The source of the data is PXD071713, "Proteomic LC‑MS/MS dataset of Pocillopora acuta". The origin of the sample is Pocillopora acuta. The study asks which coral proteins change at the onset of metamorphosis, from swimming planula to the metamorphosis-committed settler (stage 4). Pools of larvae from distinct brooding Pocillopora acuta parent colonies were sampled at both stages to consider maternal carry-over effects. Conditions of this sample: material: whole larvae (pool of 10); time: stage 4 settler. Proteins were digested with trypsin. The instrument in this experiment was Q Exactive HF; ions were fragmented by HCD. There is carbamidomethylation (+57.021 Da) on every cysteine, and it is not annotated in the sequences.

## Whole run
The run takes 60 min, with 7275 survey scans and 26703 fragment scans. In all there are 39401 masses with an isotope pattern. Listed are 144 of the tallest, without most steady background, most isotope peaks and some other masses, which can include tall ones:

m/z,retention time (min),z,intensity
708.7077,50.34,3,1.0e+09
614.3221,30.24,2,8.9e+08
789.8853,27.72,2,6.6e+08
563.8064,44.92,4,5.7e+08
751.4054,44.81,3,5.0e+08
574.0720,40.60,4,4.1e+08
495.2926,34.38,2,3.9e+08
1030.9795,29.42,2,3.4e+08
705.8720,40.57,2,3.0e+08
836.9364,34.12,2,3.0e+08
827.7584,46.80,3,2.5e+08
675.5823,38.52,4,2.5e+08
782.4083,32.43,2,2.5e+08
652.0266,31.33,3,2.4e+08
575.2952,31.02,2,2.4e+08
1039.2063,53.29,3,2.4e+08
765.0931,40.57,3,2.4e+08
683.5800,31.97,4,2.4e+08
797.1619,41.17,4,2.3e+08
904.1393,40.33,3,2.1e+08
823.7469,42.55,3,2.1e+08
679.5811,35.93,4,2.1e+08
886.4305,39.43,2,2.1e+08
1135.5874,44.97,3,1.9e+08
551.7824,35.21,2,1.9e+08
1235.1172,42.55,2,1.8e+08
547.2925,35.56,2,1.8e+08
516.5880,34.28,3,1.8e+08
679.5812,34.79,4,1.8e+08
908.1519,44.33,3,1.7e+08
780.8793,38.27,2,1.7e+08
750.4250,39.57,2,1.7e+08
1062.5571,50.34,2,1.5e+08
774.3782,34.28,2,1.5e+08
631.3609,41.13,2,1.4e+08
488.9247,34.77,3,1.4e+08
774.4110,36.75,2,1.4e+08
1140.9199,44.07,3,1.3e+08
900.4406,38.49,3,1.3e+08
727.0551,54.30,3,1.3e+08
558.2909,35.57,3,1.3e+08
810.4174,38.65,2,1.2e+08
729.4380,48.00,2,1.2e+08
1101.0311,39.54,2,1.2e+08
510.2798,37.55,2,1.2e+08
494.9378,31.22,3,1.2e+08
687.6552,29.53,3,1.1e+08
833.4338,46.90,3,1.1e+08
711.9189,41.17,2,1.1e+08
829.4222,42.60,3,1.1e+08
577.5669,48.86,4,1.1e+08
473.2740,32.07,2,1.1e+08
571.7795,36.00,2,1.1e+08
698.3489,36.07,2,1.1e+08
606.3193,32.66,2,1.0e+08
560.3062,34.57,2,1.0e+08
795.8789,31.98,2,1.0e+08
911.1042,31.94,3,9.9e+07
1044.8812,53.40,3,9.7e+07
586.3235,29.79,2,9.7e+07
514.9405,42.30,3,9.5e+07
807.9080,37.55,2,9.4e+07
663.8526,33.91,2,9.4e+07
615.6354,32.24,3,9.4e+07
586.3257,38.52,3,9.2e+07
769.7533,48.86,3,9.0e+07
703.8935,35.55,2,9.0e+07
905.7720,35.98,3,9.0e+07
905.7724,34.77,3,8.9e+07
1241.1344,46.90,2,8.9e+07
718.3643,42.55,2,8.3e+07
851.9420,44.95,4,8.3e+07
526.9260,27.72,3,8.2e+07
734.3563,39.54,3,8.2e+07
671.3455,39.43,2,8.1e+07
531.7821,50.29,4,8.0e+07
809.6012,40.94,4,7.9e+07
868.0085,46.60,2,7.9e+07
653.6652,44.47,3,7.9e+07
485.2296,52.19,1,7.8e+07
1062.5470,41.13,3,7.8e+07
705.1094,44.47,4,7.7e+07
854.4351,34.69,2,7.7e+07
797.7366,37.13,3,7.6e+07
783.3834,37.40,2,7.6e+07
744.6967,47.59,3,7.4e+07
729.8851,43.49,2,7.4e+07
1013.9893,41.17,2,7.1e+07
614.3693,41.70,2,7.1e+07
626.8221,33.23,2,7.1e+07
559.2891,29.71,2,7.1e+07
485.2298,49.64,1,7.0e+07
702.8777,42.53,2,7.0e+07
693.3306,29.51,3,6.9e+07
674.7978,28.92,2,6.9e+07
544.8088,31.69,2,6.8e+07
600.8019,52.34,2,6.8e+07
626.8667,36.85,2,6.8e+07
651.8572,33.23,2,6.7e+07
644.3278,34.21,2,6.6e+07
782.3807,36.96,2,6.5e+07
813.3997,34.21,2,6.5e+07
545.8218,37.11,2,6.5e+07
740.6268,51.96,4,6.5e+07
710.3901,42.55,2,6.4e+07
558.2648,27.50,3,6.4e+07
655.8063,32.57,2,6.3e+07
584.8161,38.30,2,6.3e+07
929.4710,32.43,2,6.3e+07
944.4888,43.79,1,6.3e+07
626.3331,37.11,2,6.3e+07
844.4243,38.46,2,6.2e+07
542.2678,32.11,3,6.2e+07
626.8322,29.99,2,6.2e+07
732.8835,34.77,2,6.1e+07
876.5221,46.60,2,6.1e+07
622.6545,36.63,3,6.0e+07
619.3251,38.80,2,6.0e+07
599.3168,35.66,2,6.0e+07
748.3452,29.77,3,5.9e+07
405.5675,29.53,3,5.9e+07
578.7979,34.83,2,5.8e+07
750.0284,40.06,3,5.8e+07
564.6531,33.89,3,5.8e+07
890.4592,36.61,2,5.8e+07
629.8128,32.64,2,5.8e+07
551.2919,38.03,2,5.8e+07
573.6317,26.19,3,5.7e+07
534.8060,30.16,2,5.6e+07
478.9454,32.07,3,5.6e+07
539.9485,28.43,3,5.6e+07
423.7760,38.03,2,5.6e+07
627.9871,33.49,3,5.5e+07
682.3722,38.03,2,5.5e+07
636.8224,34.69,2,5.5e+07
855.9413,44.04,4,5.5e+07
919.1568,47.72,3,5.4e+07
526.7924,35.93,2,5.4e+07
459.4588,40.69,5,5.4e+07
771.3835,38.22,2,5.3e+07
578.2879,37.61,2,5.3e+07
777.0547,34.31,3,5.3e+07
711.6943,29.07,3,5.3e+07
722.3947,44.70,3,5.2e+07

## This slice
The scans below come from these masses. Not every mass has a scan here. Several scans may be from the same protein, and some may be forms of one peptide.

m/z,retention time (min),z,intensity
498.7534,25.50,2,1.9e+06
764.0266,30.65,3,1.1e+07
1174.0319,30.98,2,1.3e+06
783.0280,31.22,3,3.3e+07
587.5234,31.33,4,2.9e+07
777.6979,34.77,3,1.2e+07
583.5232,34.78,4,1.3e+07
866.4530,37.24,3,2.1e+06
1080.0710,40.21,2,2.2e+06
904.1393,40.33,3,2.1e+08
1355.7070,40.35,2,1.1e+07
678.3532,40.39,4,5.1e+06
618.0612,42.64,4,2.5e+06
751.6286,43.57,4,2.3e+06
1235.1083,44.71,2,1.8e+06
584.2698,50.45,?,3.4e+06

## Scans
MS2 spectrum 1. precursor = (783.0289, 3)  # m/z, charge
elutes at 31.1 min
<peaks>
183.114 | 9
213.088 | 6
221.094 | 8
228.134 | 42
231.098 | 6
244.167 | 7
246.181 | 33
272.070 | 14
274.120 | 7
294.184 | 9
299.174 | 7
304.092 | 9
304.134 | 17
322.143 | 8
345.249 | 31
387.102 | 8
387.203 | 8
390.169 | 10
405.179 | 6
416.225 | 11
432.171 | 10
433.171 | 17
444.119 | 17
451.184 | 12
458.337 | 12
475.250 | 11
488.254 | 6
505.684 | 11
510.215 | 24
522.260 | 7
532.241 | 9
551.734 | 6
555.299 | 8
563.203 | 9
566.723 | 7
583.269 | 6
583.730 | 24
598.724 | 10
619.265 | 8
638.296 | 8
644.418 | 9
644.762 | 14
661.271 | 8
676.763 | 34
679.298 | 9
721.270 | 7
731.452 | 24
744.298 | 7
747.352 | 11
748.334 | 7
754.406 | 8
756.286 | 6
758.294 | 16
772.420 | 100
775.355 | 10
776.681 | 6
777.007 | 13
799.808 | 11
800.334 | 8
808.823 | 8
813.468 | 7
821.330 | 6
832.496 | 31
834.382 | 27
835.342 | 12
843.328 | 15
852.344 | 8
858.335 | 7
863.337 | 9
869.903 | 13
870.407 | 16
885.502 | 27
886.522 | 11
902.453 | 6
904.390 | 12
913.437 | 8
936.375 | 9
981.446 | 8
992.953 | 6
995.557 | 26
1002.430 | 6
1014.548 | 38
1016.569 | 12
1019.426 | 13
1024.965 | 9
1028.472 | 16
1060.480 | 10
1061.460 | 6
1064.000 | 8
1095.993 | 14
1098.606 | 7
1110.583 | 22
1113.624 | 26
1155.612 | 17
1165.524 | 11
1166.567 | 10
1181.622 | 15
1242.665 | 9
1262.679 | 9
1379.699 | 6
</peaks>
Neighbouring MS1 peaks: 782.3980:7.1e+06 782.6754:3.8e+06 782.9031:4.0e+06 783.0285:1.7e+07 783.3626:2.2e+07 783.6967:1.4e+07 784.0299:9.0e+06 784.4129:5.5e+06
Marked peaks: 246.181 (y2), 345.249 (y3), 458.337 (y4), 644.418 (y5), 731.452 (y6), 832.496 (y7), 995.557 (y8), 1110.583 (y9), 1181.622 (y10), 981.446 (y16^2), 1024.965 (y17^2), 1060.480 (y18^2), 1095.993 (y19^2), 228.134 (b3), 299.174 (b4), 638.296 (b7), 775.355 (b8), 904.390 (b9), 1019.426 (b10), 510.215 (b10^2), 583.730 (b11^2), 676.763 (b13^2), 758.294 (b14^2), 808.823 (b15^2), 852.344 (b16^2), 1379.699 (y12-64), 992.953 (y17-64^2), 1028.472 (y18-64^2), 1064.000 (y19-64^2), 799.808 (b15-18^2), 843.328 (b16-18^2), 936.375 (b17-18^2), 747.352 (a8), 387.203 (internal SWI), 451.184 (internal ADYT), 488.254 (internal TSWI)
Putative peptide: GVAASHDHEDM[Oxidation]ADYTSWIVVK [99%]
Source protein: Choloylglycine hydrolase/NAAA C-terminal domain-containing protein (PMEA_00025238, A0AAU9XLW7, Pocillopora meandrina)

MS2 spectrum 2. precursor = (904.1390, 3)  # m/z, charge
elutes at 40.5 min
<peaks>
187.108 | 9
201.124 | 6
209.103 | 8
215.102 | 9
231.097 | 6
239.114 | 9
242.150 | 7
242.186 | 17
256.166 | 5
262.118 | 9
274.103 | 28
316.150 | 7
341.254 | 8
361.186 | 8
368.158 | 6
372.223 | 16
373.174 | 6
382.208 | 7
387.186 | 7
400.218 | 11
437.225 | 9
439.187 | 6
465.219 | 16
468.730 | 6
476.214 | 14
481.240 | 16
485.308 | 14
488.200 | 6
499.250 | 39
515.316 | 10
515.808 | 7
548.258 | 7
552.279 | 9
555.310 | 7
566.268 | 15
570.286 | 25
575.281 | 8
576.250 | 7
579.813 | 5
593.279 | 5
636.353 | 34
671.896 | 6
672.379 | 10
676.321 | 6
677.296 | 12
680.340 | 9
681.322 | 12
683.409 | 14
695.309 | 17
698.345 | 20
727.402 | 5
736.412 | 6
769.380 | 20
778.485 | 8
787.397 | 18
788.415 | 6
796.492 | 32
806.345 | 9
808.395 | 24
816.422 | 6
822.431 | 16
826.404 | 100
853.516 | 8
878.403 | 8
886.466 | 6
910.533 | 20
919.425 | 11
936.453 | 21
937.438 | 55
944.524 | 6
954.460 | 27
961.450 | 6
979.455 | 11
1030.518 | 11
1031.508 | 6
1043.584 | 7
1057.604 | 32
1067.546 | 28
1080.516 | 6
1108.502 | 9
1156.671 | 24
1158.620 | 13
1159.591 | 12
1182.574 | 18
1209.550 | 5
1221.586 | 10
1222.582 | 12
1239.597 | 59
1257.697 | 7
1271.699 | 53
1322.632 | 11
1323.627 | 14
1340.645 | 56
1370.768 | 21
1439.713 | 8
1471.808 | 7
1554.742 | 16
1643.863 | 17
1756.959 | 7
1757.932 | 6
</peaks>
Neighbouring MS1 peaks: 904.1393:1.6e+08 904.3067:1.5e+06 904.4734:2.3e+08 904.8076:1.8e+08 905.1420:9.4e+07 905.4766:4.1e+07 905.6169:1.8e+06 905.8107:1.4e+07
Marked peaks: 499.250 (y4), 570.286 (y5), 698.345 (y6), 769.380 (y7), 826.404 (y8), 954.460 (y9), 1067.546 (y10), 1182.574 (y11), 1239.597 (y12), 1340.645 (y13), 1439.713 (y14), 1554.742 (y15), 242.186 (b2), 341.254 (b3), 485.308 (b5), 683.409 (b7), 796.492 (b8), 853.516 (b9), 910.533 (b10), 1057.604 (b11), 1156.671 (b12), 1271.699 (b13), 636.353 (b13^2), 1370.768 (b14), 1471.808 (b15), 736.412 (b15^2), 1643.863 (b17), 822.431 (b17^2), 1756.959 (b18), 481.240 (y4-18), 552.279 (y5-18), 680.340 (y6-18), 681.322 (y6-17), 808.395 (y8-18), 936.453 (y9-18), 937.438 (y9-17), 468.730 (y9-18^2), 1221.586 (y12-18), 1322.632 (y13-18), 1323.627 (y13-17), 778.485 (b8-18), 727.402 (b15-18^2), 187.108 (internal VD-28), 201.124 (internal VT), 209.103 (internal AH), 215.102 (internal VD), 231.097 (internal TE), 239.114 (internal HT), 242.150 (internal LQ), 262.118 (internal GGF), 274.103 (internal TGD), 316.150 (internal DVT), 361.186 (internal GGFV), 368.158 (internal HTE), 372.223 (internal KVGS), 373.174 (internal DVTG), 387.186 (internal TGDL), 1222.582 (y12-18 iso1)
Putative peptide: IKVGSPTIGGFVDVTGDLQGAQAHTEL [99%]
Source protein: Choloylglycine hydrolase/NAAA C-terminal domain-containing protein (PMEA_00025238, A0AAU9XLW7, Pocillopora meandrina)

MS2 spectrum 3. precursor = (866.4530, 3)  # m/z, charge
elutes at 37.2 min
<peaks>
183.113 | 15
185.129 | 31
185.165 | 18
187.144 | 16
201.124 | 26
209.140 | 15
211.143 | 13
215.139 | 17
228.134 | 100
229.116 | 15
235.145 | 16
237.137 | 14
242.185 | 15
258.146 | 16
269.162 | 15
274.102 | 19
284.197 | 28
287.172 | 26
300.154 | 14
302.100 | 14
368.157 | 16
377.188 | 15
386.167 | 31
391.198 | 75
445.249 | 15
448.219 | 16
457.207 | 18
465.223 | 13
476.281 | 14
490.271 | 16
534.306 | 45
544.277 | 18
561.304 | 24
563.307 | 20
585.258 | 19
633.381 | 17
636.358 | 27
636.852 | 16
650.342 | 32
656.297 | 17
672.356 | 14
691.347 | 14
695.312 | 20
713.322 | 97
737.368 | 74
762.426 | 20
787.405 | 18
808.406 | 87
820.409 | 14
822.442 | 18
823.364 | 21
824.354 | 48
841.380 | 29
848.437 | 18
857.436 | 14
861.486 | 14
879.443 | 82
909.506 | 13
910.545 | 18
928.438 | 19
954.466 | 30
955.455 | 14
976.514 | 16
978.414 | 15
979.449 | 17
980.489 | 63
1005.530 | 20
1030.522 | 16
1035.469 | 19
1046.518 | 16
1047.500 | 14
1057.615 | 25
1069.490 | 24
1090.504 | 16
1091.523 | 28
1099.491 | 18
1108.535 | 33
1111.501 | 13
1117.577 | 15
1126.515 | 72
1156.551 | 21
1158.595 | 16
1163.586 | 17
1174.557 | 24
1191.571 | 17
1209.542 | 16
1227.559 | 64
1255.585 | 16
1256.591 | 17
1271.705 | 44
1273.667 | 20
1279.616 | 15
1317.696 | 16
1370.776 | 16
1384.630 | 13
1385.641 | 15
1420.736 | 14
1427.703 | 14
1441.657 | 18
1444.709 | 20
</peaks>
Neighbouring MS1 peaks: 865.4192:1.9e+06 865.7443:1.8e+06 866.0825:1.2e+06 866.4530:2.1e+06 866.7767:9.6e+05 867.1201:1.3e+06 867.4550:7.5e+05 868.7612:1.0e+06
Relative to scan 2, the neutral mass is about 113.06 Da lighter. The peaks in common include scan 2's b2, b10, b11, b13, b13^2, b14 and b17^2. Shifted by that mass: scan 2's y12 to 1126.515 (y11 here), y15 to 1441.657 (y14 here).
Marked peaks: 386.167 (y3), 457.207 (y4), 585.258 (y5), 656.297 (y6), 713.322 (y7), 841.380 (y8), 954.466 (y9), 1069.490 (y10), 1126.515 (y11), 1227.559 (y12), 1441.657 (y14), 242.185 (b2), 910.545 (b10), 1057.615 (b11), 1271.705 (b13), 636.358 (b13^2), 1370.776 (b14), 822.442 (b17^2), 368.157 (y3-18), 695.312 (y7-18), 823.364 (y8-18), 824.354 (y8-17), 1209.542 (y12-18), 1091.523 (y22-18^2), 228.134 (internal IGG), 258.146 (internal VTG), 274.102 (internal TGD)
Putative peptide: IKVGSPTIGGFVDVTGDLQGAQAHTE [90%]
Source protein: Choloylglycine hydrolase/NAAA C-terminal domain-containing protein (PMEA_00025238, A0AAU9XLW7, Pocillopora meandrina)

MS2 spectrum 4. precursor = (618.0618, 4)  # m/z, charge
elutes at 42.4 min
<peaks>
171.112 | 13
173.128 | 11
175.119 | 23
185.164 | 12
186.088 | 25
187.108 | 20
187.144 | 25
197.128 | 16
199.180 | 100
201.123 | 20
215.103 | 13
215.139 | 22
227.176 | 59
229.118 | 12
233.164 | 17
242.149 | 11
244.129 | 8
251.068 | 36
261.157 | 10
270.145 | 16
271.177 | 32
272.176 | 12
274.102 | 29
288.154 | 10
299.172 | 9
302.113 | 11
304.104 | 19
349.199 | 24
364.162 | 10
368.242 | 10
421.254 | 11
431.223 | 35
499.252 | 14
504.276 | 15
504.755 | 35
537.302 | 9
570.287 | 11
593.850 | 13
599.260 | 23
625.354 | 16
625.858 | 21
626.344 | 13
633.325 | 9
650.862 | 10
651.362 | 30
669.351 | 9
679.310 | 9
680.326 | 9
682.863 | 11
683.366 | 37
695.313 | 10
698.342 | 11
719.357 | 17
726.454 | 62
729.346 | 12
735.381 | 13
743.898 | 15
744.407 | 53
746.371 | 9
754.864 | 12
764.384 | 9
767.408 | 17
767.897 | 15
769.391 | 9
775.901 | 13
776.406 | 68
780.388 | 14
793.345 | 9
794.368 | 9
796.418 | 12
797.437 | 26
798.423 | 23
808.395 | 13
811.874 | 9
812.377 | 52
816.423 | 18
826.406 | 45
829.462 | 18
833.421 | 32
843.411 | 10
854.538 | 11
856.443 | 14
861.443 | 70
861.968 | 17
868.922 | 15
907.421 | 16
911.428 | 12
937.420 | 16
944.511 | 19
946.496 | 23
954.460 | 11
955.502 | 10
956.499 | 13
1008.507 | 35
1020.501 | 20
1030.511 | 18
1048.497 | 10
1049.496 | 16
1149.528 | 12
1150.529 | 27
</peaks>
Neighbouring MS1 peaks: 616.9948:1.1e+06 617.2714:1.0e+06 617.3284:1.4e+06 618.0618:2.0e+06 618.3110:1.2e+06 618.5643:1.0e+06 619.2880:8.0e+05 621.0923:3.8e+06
Against scan 2, this peptide measures about 241.18 Da lighter. The peaks in common include scan 2's y4, y5, y6, y7, y8 and y9. Moved by the same mass: scan 2's b5 to 244.129 (b3 here), b10 to 669.351 (b8 here), b11 to 816.423 (b9 here), b13 to 1030.511 (b11 here).
Marked peaks: 499.252 (y4), 570.287 (y5), 698.342 (y6), 769.391 (y7), 826.406 (y8), 954.460 (y9), 244.129 (b3), 669.351 (b8), 816.423 (b9), 1030.511 (b11), 680.326 (y6-18), 808.395 (y8-18), 937.420 (y9-17), 537.302 (b6-18), 798.423 (b9-18)
Putative peptide: VGSPTIGGFVDVTGDLQGAQAHTEL [90%]
Source protein: Choloylglycine hydrolase/NAAA C-terminal domain-containing protein (PMEA_00025238, A0AAU9XLW7, Pocillopora meandrina)

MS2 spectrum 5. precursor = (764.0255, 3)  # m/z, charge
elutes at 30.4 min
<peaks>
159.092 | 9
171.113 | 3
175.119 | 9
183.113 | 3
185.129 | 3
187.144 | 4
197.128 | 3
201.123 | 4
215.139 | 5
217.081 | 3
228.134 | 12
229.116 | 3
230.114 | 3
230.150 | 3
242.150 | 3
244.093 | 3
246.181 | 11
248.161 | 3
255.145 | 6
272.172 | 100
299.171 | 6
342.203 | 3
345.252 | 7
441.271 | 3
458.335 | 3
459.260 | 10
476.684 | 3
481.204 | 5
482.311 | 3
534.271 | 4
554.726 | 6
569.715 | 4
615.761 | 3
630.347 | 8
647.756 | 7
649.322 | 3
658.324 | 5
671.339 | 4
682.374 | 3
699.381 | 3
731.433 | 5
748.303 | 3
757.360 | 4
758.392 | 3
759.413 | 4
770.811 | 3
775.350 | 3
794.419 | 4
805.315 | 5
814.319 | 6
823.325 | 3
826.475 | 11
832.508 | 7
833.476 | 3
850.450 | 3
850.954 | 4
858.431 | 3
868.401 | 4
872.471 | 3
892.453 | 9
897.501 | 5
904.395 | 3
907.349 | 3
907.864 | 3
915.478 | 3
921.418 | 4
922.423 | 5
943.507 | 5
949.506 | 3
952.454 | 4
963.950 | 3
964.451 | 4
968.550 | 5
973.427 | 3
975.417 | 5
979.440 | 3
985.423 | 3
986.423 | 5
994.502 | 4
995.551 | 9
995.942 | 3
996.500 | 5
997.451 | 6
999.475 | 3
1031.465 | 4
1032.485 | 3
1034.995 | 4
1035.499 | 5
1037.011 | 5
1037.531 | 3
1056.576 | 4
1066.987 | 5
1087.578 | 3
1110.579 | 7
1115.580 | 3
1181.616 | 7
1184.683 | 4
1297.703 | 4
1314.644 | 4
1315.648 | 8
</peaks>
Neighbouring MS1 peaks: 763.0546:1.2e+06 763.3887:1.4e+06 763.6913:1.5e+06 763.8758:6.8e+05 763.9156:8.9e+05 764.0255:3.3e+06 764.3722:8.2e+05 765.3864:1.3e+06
Compared with scan 1, this peptide measures about 57.01 Da lighter. Shared peaks include scan 1's y2, y3, y4, y7, y8, y9 and y10.
Marked peaks: 246.181 (y2), 345.252 (y3), 458.335 (y4), 731.433 (y6), 832.508 (y7), 995.551 (y8), 1110.579 (y9), 1181.616 (y10), 171.113 (b2), 242.150 (b3), 904.395 (y15-17^2), 907.864 (b16-18^2), 159.092 (imm W)
Putative peptide: VAASHDHEDM[Oxidation]ADYTSWIVVK [85%]
Source protein: Choloylglycine hydrolase/NAAA C-terminal domain-containing protein (PMEA_00025238, A0AAU9XLW7, Pocillopora meandrina)

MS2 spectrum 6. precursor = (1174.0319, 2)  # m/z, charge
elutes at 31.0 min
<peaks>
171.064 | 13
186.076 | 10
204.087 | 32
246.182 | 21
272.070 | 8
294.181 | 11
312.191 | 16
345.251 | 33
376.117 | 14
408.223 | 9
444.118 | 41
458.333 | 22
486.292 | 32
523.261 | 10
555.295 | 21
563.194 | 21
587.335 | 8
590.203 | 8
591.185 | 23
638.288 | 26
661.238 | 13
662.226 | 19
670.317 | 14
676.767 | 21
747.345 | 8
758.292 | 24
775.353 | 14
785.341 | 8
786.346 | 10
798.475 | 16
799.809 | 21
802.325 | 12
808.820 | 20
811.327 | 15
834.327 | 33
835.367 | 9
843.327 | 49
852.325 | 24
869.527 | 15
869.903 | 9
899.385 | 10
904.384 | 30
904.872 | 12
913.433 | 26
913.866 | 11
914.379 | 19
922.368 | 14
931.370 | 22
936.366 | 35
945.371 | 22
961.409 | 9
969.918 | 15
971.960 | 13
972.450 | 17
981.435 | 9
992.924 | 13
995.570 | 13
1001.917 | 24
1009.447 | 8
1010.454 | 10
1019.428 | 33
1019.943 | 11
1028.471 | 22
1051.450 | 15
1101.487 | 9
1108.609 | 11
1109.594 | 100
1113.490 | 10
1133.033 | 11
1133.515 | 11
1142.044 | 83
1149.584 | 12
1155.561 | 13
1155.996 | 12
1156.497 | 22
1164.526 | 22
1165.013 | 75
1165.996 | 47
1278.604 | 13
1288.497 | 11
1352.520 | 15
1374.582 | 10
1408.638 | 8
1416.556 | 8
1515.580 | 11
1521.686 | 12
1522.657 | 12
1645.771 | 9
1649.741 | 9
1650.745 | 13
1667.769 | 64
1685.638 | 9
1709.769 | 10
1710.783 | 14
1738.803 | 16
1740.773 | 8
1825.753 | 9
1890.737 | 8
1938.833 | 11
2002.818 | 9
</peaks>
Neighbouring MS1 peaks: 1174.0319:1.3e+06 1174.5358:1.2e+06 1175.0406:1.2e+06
The same neutral mass as scan 1, in a different charge state and at about the same time. Recurring here: scan 1's b14^2, b15^2, b16^2, y2, y3, y4, y8 and y16^2.
Marked peaks: 246.182 (y2), 345.251 (y3), 458.333 (y4), 995.570 (y8), 1709.769 (y14), 981.435 (y16^2), 523.261 (b6), 638.288 (b7), 775.353 (b8), 904.384 (b9), 1019.428 (b10), 1352.520 (b13), 676.767 (b13^2), 1515.580 (b14), 758.292 (b14^2), 808.820 (b15^2), 852.325 (b16^2), 945.371 (b17^2), 2002.818 (b18), 1001.917 (b18^2), 1051.450 (b19^2), 972.450 (y16-18^2), 799.809 (b15-18^2), 1685.638 (b16-18), 843.327 (b16-18^2), 936.366 (b17-18^2), 1938.833 (b18-64), 992.924 (b18-18^2), 1142.044 (parent-64^2), 1165.013 (parent-18^2), 1710.783 (y14 iso1)
Putative peptide: GVAASHDHEDM[Oxidation]ADYTSWIVVK [99%]
Source protein: Choloylglycine hydrolase/NAAA C-terminal domain-containing protein (PMEA_00025238, A0AAU9XLW7, Pocillopora meandrina)

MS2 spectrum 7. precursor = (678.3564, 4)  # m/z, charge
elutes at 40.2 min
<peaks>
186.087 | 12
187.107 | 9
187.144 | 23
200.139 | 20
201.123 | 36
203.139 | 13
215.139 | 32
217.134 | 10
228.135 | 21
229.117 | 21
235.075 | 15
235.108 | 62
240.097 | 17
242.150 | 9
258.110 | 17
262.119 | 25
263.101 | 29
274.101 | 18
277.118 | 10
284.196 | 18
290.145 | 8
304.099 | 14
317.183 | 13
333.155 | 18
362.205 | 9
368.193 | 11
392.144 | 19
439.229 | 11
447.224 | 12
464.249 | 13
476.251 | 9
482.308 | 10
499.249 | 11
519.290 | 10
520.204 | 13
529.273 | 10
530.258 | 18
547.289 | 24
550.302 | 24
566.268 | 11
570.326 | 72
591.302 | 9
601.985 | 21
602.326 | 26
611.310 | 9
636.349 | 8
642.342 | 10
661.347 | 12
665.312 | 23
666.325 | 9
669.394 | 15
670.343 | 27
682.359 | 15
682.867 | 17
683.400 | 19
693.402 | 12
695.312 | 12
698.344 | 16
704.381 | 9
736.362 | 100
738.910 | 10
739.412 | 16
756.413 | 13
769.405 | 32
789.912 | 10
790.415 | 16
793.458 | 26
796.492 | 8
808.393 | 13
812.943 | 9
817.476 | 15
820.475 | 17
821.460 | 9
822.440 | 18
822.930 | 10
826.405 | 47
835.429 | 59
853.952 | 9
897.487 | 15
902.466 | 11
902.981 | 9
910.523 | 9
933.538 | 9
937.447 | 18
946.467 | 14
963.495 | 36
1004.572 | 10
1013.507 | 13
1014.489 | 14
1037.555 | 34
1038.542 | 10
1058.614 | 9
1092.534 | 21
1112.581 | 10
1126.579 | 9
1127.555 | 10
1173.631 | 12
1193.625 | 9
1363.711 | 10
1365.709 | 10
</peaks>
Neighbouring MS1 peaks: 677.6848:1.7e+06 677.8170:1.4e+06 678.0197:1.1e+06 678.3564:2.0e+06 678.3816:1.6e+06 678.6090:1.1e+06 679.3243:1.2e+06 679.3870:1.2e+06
Same neutral mass as scan 2, in a different charge state and at about the same time. Shared peaks include scan 2's b7, b8, b10, b13^2, b17^2, y4, y6 and y8.
Marked peaks: 499.249 (y4), 698.344 (y6), 826.405 (y8), 1014.489 (y20^2), 683.400 (b7), 796.492 (b8), 910.523 (b10), 636.349 (b13^2), 822.440 (b17^2), 808.393 (y8-18), 937.447 (y9-17), 570.326 (b12-17^2), 756.413 (b16-17^2)
Putative peptide: IKVGSPTIGGFVDVTGDLQGAQAHTEL [90%]
Source protein: Choloylglycine hydrolase/NAAA C-terminal domain-containing protein (PMEA_00025238, A0AAU9XLW7, Pocillopora meandrina)

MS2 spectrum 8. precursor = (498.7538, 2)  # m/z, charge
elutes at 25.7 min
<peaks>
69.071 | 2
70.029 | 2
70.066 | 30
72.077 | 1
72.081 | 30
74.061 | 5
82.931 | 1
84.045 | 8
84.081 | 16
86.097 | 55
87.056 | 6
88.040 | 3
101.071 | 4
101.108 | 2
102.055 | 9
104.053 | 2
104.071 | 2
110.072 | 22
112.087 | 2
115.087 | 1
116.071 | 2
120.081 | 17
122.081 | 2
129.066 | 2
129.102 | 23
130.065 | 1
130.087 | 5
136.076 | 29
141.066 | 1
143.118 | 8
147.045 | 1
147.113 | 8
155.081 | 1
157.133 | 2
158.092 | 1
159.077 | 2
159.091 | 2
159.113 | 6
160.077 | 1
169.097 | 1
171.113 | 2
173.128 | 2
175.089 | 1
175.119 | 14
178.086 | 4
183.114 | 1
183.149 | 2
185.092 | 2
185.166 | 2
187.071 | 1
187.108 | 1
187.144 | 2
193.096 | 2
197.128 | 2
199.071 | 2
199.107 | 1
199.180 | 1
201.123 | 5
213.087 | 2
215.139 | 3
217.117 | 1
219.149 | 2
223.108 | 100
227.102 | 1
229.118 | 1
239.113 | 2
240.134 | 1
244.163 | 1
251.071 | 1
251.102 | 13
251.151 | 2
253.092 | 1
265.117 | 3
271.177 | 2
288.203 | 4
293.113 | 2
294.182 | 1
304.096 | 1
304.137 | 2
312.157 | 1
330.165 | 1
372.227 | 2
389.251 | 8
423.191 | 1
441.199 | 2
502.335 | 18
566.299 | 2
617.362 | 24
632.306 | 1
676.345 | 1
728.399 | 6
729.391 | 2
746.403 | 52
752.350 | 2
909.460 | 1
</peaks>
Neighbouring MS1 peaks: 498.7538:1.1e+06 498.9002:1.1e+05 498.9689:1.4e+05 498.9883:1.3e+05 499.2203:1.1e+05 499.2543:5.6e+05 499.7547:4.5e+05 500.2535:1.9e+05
Marked peaks: 175.119 (y1), 288.203 (y2), 389.251 (y3), 502.335 (y4), 617.362 (y5), 746.403 (y6), 909.460 (y7), 251.102 (b2), 158.092 (y1-17), 271.177 (y2-17), 372.227 (y3-17), 728.399 (y6-18), 223.108 (a2), 187.144 (internal LT-28), 197.128 (internal LT-18), 201.123 (internal DL-28), 215.139 (internal LT), 229.118 (internal DL), 265.117 (internal YE-28), 293.113 (internal YE), 312.157 (internal DLT-18), 330.165 (internal DLT), 74.061 (imm T), 84.045 (imm E-18), 86.097 (imm L/I), 88.040 (imm D), 102.055 (imm E), 112.087 (imm R-17), 136.076 (imm Y)
Putative peptide: SYEDLTIR [99%]
Source protein: Choloylglycine hydrolase/NAAA C-terminal domain-containing protein (PMEA_00025238, A0AAU9XLW7, Pocillopora meandrina)

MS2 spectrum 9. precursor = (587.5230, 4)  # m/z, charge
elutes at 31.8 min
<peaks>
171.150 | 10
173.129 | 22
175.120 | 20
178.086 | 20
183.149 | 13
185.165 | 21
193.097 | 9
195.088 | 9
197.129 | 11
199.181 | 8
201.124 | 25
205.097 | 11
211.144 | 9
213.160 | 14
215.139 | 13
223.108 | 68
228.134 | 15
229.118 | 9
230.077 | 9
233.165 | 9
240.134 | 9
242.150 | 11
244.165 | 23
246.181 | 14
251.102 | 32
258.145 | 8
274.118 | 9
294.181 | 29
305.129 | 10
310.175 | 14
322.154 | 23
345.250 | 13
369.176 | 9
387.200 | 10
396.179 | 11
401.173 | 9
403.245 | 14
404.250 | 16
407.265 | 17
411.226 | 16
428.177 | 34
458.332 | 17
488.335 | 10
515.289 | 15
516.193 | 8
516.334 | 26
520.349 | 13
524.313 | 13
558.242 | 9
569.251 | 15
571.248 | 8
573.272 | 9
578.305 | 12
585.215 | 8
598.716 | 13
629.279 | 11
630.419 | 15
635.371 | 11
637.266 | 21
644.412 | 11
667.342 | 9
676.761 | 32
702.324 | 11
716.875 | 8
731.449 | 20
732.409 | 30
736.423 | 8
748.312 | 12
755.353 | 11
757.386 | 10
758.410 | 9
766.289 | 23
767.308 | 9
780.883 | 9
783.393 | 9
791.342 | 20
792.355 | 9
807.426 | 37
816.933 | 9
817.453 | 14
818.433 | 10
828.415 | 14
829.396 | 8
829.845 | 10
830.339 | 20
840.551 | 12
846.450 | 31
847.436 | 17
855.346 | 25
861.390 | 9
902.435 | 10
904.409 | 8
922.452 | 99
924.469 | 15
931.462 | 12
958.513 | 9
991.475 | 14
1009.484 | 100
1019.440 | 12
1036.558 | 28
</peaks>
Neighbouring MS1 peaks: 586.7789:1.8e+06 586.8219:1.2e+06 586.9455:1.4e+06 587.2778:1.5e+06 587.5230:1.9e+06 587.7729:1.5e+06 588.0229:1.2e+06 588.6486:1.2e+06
The same neutral mass as scan 1, in a different charge state. The peaks in common include scan 1's b3, b13^2, y2, y3, y4, y5 and y6.
Marked peaks: 246.181 (y2), 345.250 (y3), 173.129 (y3^2), 458.332 (y4), 644.412 (y5), 731.449 (y6), 228.134 (b3), 676.761 (b13^2)
Putative peptide: GVAASHDHEDM[Oxidation]ADYTSWIVVK [90%]
Source protein: Choloylglycine hydrolase/NAAA C-terminal domain-containing protein (PMEA_00025238, A0AAU9XLW7, Pocillopora meandrina)

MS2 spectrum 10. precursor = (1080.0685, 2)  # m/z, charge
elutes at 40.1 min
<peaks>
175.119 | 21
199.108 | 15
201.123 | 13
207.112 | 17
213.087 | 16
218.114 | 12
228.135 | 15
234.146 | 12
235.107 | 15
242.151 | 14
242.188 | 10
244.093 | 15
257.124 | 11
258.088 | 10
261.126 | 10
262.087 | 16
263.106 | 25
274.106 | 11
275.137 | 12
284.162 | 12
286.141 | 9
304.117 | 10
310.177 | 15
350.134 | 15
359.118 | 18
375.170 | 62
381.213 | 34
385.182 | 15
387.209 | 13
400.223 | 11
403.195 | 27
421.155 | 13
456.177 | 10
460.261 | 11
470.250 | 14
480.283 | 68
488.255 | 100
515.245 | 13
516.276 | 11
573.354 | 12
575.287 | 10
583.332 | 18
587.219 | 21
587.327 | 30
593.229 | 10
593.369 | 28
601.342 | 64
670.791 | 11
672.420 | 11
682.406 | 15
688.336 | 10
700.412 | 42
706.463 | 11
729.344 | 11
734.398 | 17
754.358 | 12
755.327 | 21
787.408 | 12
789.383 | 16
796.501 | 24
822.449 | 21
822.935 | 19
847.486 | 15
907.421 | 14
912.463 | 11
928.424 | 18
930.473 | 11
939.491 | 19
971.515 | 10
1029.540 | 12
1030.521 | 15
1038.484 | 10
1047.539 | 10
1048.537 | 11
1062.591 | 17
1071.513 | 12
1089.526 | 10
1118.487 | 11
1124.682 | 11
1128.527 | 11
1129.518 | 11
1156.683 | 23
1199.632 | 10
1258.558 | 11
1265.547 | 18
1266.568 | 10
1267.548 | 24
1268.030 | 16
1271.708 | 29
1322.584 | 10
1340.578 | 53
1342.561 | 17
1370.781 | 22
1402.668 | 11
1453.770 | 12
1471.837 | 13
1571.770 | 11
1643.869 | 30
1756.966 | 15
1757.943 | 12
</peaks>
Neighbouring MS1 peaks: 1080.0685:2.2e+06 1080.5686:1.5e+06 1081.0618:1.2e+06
Compared with scan 3, this peptide measures about 438.21 Da lighter. Recurring here: scan 3's b2, b13, b14 and b17^2.
Marked peaks: 218.114 (y2), 275.137 (y3), 403.195 (y4), 516.276 (y5), 688.336 (y7), 789.383 (y8), 242.188 (b2), 796.501 (b8), 1156.683 (b12), 1271.708 (b13), 1370.781 (b14), 1471.837 (b15), 1643.869 (b17), 822.449 (b17^2), 1756.966 (b18), 971.515 (b20^2)
Putative peptide: IKVGSPTIGGFVDVTGDLQGAQ [90%]
Source protein: Choloylglycine hydrolase/NAAA C-terminal domain-containing protein (PMEA_00025238, A0AAU9XLW7, Pocillopora meandrina)

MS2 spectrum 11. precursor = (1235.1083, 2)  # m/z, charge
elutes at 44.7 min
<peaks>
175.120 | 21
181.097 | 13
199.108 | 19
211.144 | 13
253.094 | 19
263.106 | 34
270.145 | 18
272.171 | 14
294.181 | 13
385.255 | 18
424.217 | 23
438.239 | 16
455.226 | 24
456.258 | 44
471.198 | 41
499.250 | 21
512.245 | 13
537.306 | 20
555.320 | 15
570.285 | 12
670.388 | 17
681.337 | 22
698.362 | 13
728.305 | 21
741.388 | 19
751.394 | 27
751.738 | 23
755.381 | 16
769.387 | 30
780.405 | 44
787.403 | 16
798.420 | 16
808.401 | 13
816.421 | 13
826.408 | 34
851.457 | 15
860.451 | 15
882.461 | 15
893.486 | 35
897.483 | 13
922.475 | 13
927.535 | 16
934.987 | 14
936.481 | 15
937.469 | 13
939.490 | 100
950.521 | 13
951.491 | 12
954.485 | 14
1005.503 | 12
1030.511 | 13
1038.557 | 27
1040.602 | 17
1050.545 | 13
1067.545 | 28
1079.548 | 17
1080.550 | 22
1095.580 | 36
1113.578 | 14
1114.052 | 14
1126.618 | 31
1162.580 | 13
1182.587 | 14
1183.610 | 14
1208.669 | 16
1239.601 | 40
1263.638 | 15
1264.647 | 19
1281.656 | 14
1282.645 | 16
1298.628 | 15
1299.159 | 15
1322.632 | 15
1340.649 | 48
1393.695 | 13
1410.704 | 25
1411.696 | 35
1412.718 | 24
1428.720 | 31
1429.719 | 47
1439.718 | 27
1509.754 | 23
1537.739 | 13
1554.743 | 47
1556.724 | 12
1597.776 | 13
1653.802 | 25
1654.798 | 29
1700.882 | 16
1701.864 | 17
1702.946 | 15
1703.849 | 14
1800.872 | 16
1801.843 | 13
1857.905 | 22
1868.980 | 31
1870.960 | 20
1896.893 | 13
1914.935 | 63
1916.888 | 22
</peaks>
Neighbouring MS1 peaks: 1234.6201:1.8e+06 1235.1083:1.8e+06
Same neutral mass as scan 4, at another charge, but 2 min later. Recurring here: that scan's b9, b11, y4, y5, y7 and y8.
Marked peaks: 499.250 (y4), 570.285 (y5), 769.387 (y7), 826.408 (y8), 1067.545 (y10), 1182.587 (y11), 1239.601 (y12), 1340.649 (y13), 1439.718 (y14), 1554.743 (y15), 1653.802 (y16), 1800.872 (y17), 1857.905 (y18), 1914.935 (y19), 555.320 (b6), 816.421 (b9), 1030.511 (b11), 1700.882 (b18), 808.401 (y8-18), 1322.632 (y13-18), 1537.739 (y15-17), 1896.893 (y19-18), 1005.503 (y20-18^2), 424.217 (b5-18), 537.306 (b6-18), 798.420 (b9-18), 897.483 (b10-18), 1654.798 (y16 iso1)
Putative peptide: VGSPTIGGFVDVTGDLQGAQAHTEL [85%]
Source protein: Choloylglycine hydrolase/NAAA C-terminal domain-containing protein (PMEA_00025238, A0AAU9XLW7, Pocillopora meandrina)

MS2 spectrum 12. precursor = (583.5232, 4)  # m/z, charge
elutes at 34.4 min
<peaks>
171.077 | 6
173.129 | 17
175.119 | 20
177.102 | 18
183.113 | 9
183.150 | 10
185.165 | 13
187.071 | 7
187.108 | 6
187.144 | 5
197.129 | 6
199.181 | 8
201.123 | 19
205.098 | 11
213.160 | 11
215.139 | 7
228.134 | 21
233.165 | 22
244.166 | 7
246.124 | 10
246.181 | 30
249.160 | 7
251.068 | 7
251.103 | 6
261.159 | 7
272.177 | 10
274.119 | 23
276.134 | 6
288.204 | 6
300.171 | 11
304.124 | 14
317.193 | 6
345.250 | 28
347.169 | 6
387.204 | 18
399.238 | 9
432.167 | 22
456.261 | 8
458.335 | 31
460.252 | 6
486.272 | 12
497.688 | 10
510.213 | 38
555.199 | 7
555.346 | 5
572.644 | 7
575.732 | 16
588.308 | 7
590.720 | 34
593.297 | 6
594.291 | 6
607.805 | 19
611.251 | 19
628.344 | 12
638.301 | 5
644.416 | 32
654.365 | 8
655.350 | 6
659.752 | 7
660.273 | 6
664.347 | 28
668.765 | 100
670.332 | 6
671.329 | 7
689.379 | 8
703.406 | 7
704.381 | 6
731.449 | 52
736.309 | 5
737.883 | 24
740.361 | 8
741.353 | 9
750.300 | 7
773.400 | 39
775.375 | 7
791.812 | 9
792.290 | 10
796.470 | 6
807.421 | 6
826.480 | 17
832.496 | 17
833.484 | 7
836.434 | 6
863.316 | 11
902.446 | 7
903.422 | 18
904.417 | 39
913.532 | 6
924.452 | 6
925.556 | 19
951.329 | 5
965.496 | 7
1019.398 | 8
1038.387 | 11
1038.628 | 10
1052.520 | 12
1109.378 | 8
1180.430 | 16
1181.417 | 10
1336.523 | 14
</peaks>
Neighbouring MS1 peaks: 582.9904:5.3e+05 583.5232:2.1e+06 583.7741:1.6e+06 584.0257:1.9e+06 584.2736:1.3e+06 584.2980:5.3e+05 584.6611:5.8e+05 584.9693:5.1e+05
Relative to scan 6, the neutral mass is about 15.99 Da lighter. The peaks in common include that scan's y2, y3 and y4. Shifted by that mass, divided by the ion's charge: that scan's b13 to 1336.523, b13^2 to 668.765, b14^2 to 750.300.
Marked peaks: 246.181 (y2), 345.250 (y3), 173.129 (y3^2), 458.335 (y4), 644.416 (y5), 731.449 (y6), 832.496 (y7), 228.134 (b3), 510.213 (b10^2), 575.732 (b11^2), 611.251 (b12^2), 1336.523 (b13), 668.765 (b13^2), 750.300 (b14^2), 791.812 (b15-18^2), 387.204 (internal SWI), 399.238 (internal WIV), 486.272 (internal SWIV)
Putative peptide: GVAASHDHEDMADYTSWIVVK [99%]
Source protein: Choloylglycine hydrolase/NAAA C-terminal domain-containing protein (PMEA_00025238, A0AAU9XLW7, Pocillopora meandrina)

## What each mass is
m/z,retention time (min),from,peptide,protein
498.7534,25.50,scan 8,SYEDLTIR,Choloylglycine hydrolase/NAAA C-terminal domain-containing protein (A0AAU9XLW7)
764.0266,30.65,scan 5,VAASHDHEDM[Oxidation]ADYTSWIVVK,Choloylglycine hydrolase/NAAA C-terminal domain-containing protein (A0AAU9XLW7)
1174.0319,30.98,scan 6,GVAASHDHEDM[Oxidation]ADYTSWIVVK,Choloylglycine hydrolase/NAAA C-terminal domain-containing protein (A0AAU9XLW7)
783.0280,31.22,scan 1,GVAASHDHEDM[Oxidation]ADYTSWIVVK,Choloylglycine hydrolase/NAAA C-terminal domain-containing protein (A0AAU9XLW7)
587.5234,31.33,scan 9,GVAASHDHEDM[Oxidation]ADYTSWIVVK,Choloylglycine hydrolase/NAAA C-terminal domain-containing protein (A0AAU9XLW7)
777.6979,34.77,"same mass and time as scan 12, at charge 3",GVAASHDHEDMADYTSWIVVK,Choloylglycine hydrolase/NAAA C-terminal domain-containing protein (A0AAU9XLW7)
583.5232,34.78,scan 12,GVAASHDHEDMADYTSWIVVK,Choloylglycine hydrolase/NAAA C-terminal domain-containing protein (A0AAU9XLW7)
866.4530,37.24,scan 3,IKVGSPTIGGFVDVTGDLQGAQAHTE,Choloylglycine hydrolase/NAAA C-terminal domain-containing protein (A0AAU9XLW7)
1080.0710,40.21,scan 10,IKVGSPTIGGFVDVTGDLQGAQ,Choloylglycine hydrolase/NAAA C-terminal domain-containing protein (A0AAU9XLW7)
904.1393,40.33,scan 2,IKVGSPTIGGFVDVTGDLQGAQAHTEL,Choloylglycine hydrolase/NAAA C-terminal domain-containing protein (A0AAU9XLW7)
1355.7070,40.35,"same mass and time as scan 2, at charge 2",IKVGSPTIGGFVDVTGDLQGAQAHTEL,Choloylglycine hydrolase/NAAA C-terminal domain-containing protein (A0AAU9XLW7)
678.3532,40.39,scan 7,IKVGSPTIGGFVDVTGDLQGAQAHTEL,Choloylglycine hydrolase/NAAA C-terminal domain-containing protein (A0AAU9XLW7)
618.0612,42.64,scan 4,VGSPTIGGFVDVTGDLQGAQAHTEL,Choloylglycine hydrolase/NAAA C-terminal domain-containing protein (A0AAU9XLW7)
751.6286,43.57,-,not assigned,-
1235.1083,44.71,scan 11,VGSPTIGGFVDVTGDLQGAQAHTEL,Choloylglycine hydrolase/NAAA C-terminal domain-containing protein (A0AAU9XLW7)
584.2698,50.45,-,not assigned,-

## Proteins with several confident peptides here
- Scans 1, 2, 3, 4, 5, 6, 7, 8, 9, 10, 11 and 12: 7 peptides of Choloylglycine hydrolase/NAAA C-terminal domain-containing protein (PMEA_00025238, A0AAU9XLW7, Pocillopora meandrina). These scans cover residues 291-311, 322-329 and 344-370 of its 370 residues.